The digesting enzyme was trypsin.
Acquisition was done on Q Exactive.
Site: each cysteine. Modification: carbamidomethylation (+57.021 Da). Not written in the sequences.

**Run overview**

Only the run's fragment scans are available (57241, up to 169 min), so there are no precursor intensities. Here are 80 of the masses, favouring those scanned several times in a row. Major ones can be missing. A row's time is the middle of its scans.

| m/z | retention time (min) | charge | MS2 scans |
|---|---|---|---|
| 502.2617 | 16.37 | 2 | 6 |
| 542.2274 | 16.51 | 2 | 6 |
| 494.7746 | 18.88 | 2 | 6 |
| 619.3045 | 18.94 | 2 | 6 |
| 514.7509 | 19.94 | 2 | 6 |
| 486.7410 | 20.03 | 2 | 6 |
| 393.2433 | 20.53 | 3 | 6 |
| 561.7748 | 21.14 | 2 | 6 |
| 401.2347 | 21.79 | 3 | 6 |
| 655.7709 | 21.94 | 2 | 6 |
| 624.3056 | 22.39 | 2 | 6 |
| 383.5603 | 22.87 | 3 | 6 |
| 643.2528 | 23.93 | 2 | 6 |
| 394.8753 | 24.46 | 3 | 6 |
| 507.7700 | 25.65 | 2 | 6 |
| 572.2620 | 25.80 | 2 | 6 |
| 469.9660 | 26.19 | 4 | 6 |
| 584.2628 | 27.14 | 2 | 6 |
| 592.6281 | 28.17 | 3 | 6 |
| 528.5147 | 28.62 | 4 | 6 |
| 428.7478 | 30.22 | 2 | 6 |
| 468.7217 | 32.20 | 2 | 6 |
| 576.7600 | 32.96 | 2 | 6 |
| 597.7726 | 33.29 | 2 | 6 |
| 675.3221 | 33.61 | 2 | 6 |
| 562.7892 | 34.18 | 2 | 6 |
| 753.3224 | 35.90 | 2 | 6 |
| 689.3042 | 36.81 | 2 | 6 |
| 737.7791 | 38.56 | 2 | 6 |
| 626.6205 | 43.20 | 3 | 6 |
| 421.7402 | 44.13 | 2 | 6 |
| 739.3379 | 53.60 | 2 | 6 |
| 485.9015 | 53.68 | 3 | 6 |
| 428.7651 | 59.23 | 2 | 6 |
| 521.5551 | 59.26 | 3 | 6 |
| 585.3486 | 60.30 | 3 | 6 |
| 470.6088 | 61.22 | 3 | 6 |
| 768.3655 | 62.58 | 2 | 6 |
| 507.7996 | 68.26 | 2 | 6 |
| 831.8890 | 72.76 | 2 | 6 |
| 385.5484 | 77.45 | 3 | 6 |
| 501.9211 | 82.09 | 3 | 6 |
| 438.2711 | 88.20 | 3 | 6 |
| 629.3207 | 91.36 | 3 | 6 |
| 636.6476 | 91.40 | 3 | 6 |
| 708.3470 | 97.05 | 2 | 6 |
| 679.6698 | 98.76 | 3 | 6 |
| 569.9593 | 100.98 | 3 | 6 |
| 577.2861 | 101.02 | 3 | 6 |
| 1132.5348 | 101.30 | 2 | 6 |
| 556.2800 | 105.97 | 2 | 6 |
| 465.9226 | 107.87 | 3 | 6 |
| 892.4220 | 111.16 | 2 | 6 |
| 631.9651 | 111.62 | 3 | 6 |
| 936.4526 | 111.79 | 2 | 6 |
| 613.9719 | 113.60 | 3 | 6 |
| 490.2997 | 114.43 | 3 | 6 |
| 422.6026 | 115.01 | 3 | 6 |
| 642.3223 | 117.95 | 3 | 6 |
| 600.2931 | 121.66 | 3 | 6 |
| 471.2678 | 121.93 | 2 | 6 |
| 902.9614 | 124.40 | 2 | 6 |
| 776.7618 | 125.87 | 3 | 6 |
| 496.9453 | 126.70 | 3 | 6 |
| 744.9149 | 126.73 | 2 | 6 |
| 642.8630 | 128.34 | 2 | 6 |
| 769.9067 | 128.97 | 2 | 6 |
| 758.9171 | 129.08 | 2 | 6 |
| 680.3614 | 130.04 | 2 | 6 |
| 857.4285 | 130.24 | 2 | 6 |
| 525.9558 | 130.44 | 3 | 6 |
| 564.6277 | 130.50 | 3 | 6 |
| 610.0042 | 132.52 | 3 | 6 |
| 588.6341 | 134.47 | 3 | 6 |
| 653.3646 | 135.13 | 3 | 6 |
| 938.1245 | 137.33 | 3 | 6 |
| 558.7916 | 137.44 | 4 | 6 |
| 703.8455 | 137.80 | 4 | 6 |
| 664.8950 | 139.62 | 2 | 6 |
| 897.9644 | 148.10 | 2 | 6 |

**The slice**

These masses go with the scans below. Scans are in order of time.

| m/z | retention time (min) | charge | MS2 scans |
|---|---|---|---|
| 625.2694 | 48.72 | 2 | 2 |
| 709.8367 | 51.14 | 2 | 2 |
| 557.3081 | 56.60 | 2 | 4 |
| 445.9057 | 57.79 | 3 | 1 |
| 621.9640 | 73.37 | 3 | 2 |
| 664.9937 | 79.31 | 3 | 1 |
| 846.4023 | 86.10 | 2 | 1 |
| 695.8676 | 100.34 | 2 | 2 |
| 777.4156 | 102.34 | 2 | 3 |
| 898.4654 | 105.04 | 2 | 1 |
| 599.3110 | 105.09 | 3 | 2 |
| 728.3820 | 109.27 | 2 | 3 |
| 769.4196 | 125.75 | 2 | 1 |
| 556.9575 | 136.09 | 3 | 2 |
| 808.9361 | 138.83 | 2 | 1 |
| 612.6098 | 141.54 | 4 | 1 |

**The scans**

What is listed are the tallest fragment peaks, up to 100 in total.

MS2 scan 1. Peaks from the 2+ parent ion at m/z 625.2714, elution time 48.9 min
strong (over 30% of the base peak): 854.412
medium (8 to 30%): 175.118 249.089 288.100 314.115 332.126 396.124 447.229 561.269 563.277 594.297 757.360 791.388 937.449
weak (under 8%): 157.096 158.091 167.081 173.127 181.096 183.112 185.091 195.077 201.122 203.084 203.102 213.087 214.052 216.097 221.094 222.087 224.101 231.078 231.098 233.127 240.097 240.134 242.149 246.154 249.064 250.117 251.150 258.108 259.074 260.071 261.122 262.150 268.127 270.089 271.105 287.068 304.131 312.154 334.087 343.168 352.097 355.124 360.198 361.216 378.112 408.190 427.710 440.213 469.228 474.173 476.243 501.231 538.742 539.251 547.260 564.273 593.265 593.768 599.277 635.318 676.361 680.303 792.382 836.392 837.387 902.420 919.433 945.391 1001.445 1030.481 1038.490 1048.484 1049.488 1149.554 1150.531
Assignment: M[+15.9949]TM[+15.9949]PYFSNAR 0.99
Peak labels: y1-NH3 (158.091), y1 (175.118), b2-CH4SO (185.091), a2 (221.094), b2-H2O (231.078), int PY-CO (233.127), y2 (246.154), b2 (249.089), int PY (261.122), b3-CH4SO (332.126), y3-NH3 (343.168), y3 (360.198), b3-H2O (378.112), b3 (396.124), int PYF (408.190), y7^2 (427.710), y4 (447.229), y8-CH4SO^2 (469.228), y8^2 (501.231), precursor-CH4SO^2 (593.265), precursor-CH4SO^2 iso1 (593.768), y5 (594.297), int PYFSNA (680.303), y6 (757.360), y7-NH3 (837.387), y7 (854.412), y8-CH4SO (937.449), y8 (1001.445), y9-CH4SO (1038.490)

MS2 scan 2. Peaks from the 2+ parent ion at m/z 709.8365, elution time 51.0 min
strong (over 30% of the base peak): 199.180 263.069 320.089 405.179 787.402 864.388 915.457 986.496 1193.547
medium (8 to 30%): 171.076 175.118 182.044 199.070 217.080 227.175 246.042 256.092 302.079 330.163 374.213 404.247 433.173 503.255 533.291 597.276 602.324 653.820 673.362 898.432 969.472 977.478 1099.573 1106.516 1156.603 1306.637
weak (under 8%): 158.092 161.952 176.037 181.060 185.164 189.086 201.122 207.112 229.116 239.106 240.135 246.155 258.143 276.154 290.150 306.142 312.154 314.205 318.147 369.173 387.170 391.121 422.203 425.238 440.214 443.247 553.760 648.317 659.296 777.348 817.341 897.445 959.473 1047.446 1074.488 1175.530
Assignment: M[+15.9949]DGLATDPVEAQR 0.85
Peak labels: y1-NH3 (158.092), y1 (175.118), int TD-CO (189.086), b2-CH4SO (199.070), int VE-CO (201.122), int TD (217.080), int VE (229.116), b3-CH4SO (256.092), b2 (263.069), b3-H2O (302.079), int DPV (312.154), b3 (320.089), b4-CH4SO (369.173), y3 (374.213), a4 (405.179), b4 (433.173), b5-CH4SO (440.214), y4 (503.255), y5 (602.324), b8 (817.341), y8-H2O (897.445), y8-NH3 (898.432), y8 (915.457), y9-NH3 (969.472), y9 (986.496), y10 (1099.573), y11 (1156.603)

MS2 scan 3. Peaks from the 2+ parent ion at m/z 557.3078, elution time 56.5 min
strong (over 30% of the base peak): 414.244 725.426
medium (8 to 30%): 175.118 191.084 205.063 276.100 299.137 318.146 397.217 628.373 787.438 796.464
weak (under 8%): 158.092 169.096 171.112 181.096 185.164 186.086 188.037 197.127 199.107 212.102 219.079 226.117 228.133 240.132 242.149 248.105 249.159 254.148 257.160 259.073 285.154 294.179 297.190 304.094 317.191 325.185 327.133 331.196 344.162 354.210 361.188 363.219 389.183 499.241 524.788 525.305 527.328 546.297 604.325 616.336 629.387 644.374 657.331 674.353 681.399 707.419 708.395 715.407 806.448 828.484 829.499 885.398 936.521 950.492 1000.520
Assignment: LGM[+15.9949]APTIPAAR 0.99
Peak labels: y1-NH3 (158.092), int AP (169.096), b2 (171.112), y1 (175.118), int PT-H2O (181.096), int M[+15.9949]A-CO (191.084), int PT (199.107), int GM[+15.9949] (205.063), int M[+15.9949]A (219.079), int PAA (240.132), b3-CH4SO (254.148), int GM[+15.9949]A (276.100), y3 (317.191), b3 (318.146), b4-CH4SO (325.185), y7-H2O^2 (354.210), a4 (361.188), y7^2 (363.219), b4 (389.183), y4-NH3 (397.217), y4 (414.244), precursor-CH4SO^2 (525.305), y5 (527.328), y6 (628.373), y7-H2O (707.419), y7-NH3 (708.395), y7 (725.426), y8 (796.464), y10-CH4SO (936.521), y10 (1000.520)

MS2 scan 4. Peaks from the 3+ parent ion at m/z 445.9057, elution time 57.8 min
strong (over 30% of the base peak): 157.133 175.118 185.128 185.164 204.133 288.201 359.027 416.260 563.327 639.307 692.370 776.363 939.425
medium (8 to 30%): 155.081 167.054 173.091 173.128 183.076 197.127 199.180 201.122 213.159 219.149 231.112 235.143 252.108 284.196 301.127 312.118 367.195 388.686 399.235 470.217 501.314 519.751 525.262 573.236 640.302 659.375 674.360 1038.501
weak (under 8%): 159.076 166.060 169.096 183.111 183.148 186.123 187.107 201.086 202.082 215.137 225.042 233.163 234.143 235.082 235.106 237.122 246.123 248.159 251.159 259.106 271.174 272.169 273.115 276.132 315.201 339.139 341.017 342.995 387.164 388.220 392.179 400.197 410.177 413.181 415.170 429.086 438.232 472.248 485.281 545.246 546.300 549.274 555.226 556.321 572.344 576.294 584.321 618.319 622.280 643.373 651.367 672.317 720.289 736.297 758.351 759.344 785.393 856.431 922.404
Assignment: IALVYHNSAYGK 0.99
Peak labels: a2 (157.133), b2 (185.128), y2-H2O (186.123), y2-NH3 (187.107), y2 (204.133), int ALV (284.196), int HNS (339.139), y3 (367.195), y7^2 (388.686), int VYH (400.197), int HNSA (410.177), int YHN (415.170), y4 (438.232), y8^2 (470.217), y9^2 (519.751), y5 (525.262), y10^2 (576.294), y6-NH3 (622.280), y6 (639.307), y7-H2O (758.351), y7-NH3 (759.344), y7 (776.363), y8-NH3 (922.404), y8 (939.425), y9 (1038.501)

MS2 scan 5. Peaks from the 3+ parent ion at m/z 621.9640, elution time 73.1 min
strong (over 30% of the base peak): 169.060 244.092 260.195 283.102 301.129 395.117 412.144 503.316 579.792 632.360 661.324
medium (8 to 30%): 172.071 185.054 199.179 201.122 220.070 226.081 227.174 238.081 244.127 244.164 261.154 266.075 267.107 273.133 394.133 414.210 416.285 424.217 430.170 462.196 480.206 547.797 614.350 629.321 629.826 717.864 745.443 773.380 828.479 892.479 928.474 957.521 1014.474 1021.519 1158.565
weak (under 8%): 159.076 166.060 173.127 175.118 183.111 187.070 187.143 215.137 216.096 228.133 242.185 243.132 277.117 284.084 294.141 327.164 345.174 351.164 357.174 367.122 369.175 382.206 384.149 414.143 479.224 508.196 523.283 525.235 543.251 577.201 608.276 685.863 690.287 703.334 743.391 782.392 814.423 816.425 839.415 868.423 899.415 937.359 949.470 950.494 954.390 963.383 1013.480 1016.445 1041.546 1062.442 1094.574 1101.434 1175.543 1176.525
Assignment: unassigned

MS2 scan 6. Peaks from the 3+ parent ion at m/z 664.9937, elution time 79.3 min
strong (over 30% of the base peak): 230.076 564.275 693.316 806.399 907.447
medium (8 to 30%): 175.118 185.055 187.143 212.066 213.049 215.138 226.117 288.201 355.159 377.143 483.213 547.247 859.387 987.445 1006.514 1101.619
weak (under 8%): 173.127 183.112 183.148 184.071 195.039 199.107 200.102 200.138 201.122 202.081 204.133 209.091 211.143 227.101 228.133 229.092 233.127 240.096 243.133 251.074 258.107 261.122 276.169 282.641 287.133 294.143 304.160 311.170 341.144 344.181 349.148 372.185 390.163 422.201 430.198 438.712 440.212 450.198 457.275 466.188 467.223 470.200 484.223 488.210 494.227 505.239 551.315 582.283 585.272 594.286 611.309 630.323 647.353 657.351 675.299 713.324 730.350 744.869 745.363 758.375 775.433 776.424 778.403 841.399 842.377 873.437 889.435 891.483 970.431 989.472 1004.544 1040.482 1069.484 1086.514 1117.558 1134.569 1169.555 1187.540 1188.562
Assignment: DNFKPQEQVTLEPYER 0.99
Peak labels: int VT-CO (173.127), y1 (175.118), int VT-H2O (183.112), int TL-CO (187.143), int EP-CO (199.107), int QV-CO (200.138), int VT (201.122), a2 (202.081), int EP-H2O (209.091), b2-H2O (212.066), b2-NH3 (213.049), int TL (215.138), int PQ (226.117), int EP (227.101), int QV (228.133), b2 (230.076), int PY-CO (233.127), int QE-H2O (240.096), int LE (243.133), int QE (258.107), int PY (261.122), int FK (276.169), y4^2 (282.641), y2-NH3 (287.133), y2 (304.160), int TLE (344.181), a3 (349.148), int PQE (355.159), b3 (377.143), int EPY (390.163), b7^2 (430.198), y3-NH3 (450.198), y3 (467.223), int PQEQ (483.213), b4-NH3 (488.210), b8^2 (494.227), b4 (505.239), y4-NH3 (547.247), y4 (564.275), int PQEQV (582.283), b10^2 (594.286), y5-H2O (675.299), y5 (693.316), b6-NH3 (713.324), b6 (730.350), y12^2 (744.869), y6 (806.399), b7 (859.387), y14-H2O^2 (873.437), y7-H2O (889.435), y7 (907.447), b8 (987.445), y8 (1006.514), b9-NH3 (1069.484), b9 (1086.514), y9 (1134.569), b10-H2O (1169.555)

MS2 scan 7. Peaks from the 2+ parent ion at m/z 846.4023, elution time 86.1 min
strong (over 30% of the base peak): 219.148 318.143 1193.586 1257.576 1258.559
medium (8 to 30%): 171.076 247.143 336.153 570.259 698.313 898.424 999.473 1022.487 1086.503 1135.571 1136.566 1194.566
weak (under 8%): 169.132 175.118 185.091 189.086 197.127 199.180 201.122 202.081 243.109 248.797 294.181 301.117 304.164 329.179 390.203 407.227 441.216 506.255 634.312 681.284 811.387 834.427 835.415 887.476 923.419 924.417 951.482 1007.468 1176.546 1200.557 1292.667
Assignment: STFVGNSTSIQEM[+15.9949]FK 0.99
Peak labels: b2-H2O (171.076), b2 (189.086), int SI (201.122), int NS (202.081), int FV-CO (219.148), int FV (247.143), y2 (294.181), int FVG (304.164), b3-H2O (318.143), int SIQ (329.179), b3 (336.153), y3 (441.216), y4-CH4SO (506.255), y4 (570.259), y5-CH4SO (634.312), y5-NH3 (681.284), y5 (698.313), y6 (811.387), y7-CH4SO (834.427), y7 (898.424), y8 (999.473), y9 (1086.503), y10 (1200.557), y11 (1257.576)

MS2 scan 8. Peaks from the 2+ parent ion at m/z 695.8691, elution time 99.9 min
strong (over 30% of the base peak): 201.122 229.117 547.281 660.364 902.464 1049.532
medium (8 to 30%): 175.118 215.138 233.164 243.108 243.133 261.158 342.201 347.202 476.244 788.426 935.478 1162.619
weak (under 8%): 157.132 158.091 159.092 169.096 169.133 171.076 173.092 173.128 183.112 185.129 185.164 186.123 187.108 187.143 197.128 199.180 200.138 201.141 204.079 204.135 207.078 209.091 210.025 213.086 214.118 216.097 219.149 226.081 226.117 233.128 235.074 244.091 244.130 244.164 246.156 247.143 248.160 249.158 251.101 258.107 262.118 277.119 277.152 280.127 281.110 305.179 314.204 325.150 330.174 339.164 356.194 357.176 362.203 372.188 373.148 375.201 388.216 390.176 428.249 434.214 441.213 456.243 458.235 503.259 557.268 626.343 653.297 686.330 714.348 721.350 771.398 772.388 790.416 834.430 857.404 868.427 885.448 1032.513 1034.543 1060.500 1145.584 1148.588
Assignment: no peptide assigned

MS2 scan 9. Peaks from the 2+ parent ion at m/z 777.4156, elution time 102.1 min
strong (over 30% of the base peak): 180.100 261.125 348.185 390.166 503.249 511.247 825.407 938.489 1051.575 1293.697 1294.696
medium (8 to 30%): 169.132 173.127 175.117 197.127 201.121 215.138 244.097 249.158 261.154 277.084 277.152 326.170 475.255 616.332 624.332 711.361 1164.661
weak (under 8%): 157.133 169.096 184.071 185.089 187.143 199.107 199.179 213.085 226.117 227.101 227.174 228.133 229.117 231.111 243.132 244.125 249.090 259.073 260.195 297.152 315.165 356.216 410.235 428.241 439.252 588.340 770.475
Assignment: none found

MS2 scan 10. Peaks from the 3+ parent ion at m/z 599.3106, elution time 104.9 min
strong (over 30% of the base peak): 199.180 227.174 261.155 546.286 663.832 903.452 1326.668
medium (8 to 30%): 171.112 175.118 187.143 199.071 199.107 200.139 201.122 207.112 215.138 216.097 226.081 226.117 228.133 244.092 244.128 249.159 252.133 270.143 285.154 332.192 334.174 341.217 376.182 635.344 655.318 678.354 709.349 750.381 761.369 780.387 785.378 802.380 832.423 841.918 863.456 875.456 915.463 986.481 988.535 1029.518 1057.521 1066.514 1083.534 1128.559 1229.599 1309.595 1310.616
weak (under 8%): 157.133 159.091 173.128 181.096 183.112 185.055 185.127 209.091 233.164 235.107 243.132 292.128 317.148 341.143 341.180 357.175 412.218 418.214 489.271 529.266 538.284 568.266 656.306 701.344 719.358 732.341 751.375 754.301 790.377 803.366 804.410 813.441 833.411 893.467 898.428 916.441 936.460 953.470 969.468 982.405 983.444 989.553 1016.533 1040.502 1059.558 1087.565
Assignment: unassigned

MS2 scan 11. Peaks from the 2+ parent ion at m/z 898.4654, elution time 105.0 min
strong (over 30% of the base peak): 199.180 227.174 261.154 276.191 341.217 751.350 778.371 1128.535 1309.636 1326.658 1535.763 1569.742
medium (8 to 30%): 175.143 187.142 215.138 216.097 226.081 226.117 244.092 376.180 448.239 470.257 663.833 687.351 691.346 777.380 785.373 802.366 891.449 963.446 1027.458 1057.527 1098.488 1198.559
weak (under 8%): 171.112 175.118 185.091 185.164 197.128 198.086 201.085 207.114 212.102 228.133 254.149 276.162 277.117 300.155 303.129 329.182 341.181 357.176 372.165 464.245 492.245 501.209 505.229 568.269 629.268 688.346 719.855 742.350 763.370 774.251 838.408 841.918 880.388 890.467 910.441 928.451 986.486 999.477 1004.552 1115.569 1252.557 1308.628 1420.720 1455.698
Assignment: none found

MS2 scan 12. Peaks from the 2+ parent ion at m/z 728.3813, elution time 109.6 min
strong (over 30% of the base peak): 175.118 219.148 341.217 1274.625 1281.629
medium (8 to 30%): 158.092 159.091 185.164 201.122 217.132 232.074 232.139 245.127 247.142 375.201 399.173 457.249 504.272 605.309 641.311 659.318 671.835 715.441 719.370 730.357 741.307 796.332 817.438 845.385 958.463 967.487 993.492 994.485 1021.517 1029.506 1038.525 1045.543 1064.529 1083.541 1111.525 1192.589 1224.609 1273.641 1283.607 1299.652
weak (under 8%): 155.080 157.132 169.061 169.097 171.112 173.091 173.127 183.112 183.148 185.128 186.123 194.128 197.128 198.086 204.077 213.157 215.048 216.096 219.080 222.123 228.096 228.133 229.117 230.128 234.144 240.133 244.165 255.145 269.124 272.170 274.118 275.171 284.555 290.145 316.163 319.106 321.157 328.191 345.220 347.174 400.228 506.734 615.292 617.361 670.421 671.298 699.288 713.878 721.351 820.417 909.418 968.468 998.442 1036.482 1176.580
Assignment: FVQAGSEVSALLGR with a sodium ion in place of a proton (+21.982 Da); the site is not settled 0.90
Peak labels: y1-NH3 (158.092), y1 (175.118), int AGS-H2O (198.086), int AGS (216.096), a2 (219.148), y2 (232.139), b2 (247.142), y3-NH3 (328.191), y3 (345.220), b3 (375.201), y12^2 (605.309), y7 (715.441), precursor-H2O^2 (719.370), b7 (741.307), y10-NH3 (993.492), b10 (998.442), y11-NH3 (1064.529), a11 (1083.541), b11 (1111.525), y12-NH3 (1192.589), b12 (1224.609), b13 (1281.629)

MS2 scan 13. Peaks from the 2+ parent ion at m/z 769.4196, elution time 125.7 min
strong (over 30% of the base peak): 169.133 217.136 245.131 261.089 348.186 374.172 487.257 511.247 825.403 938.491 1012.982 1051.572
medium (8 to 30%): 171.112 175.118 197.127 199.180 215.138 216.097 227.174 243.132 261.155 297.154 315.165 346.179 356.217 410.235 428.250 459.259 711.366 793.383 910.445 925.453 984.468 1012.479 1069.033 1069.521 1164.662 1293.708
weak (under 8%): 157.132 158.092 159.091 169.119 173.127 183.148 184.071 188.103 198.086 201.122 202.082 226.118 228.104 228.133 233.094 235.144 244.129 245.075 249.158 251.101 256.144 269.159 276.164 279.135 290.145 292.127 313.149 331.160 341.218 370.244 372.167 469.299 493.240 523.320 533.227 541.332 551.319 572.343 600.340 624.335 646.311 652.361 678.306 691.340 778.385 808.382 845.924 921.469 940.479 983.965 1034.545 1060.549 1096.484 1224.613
Assignment: not identified

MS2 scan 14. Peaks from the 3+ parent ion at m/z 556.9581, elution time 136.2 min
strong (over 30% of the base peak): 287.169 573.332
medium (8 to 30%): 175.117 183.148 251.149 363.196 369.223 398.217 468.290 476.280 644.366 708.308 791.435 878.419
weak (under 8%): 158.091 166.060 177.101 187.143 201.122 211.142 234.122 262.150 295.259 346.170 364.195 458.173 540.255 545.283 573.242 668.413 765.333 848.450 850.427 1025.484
Assignment: LHFFM[+15.9949]VGFTPLTSR 0.98
Peak labels: y1-NH3 (158.091), y1 (175.117), int PL-CO (183.148), int PL (211.142), b2 (251.149), y2 (262.150), y5^2 (287.169), y3-NH3 (346.170), y3 (363.196), b3 (398.217), y4 (476.280), b4 (545.283), y5 (573.332)

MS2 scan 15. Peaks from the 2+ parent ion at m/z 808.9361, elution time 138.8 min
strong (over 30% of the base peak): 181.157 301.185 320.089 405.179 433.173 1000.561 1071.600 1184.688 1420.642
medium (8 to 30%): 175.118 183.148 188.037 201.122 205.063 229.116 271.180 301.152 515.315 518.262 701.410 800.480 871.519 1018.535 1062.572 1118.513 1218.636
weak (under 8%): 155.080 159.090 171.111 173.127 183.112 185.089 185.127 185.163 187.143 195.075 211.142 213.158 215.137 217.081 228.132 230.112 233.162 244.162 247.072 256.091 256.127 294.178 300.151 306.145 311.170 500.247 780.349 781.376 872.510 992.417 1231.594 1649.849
Assignment: GM[+15.9949]DILAEAVSVTLGPK 0.90
Peak labels: int GP (155.080), int AV (171.111), int VT-CO (173.127), int VT-H2O (183.112), int LA (185.127), int TL-CO (187.143), int VT (201.122), b2 (205.063), int TL (215.137), int DI (229.116), y2 (244.162), b3-CH4SO (256.091), int EAV (300.151), y3 (301.185), b3 (320.089), a4 (405.179), b4 (433.173), y5 (515.315), y7 (701.410), y8 (800.480), y9 (871.519), y10 (1000.561), y11 (1071.600), y12 (1184.688)

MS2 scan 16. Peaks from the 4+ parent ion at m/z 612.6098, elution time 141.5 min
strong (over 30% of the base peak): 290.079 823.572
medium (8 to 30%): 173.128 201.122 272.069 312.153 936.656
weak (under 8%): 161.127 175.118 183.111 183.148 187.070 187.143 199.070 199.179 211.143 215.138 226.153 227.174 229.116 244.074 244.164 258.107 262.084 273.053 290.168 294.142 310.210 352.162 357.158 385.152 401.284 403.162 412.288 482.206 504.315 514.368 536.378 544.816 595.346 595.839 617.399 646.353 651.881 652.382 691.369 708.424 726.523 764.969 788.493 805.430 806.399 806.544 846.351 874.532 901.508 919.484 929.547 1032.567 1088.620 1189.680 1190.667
Assignment: TVDFKNTLLILTSNVGSK[+14.0157]VIEK[+14.0157] 0.20; alternatively TVDFKNTLLILTSNVGSK[+14.0157]VIE[+14.0157]K 0.15
The doubt is over which residue is modified.
Peak labels (top candidate): y1 (161.127), a2 (173.128), b2-H2O (183.111), b2 (201.122), y2 (290.168), y10^2 (544.816), y12^2 (651.881), y12^2 iso1 (652.382), y13^2 (708.424), y14^2 (764.969), b7 (806.399), b8 (919.484), b9 (1032.567), y10 (1088.620), y11 (1189.680)

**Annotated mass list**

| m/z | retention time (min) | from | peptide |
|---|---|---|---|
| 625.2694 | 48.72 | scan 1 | M[+15.9949]TM[+15.9949]PYFSNAR |
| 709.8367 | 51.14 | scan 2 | M[+15.9949]DGLATDPVEAQR |
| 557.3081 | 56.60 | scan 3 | LGM[+15.9949]APTIPAAR |
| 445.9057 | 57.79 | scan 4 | IALVYHNSAYGK |
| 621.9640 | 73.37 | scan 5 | unknown |
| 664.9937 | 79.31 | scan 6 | DNFKPQEQVTLEPYER |
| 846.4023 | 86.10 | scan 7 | STFVGNSTSIQEM[+15.9949]FK |
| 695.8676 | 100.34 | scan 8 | unknown |
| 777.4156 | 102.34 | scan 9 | unknown |
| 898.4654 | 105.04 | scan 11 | unknown |
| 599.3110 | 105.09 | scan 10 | unknown |
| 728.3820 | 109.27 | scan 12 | FVQAGSEVSALLGR plus a sodium ion in place of a proton (+21.982 Da), site not determined |
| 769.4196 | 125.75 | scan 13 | unknown |
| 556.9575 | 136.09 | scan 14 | LHFFM[+15.9949]VGFTPLTSR |
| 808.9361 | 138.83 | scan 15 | GM[+15.9949]DILAEAVSVTLGPK |
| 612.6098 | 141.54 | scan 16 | TVDFKNTLLILTSNVGSK[+14.0157]VIEK[+14.0157] (only a guess) |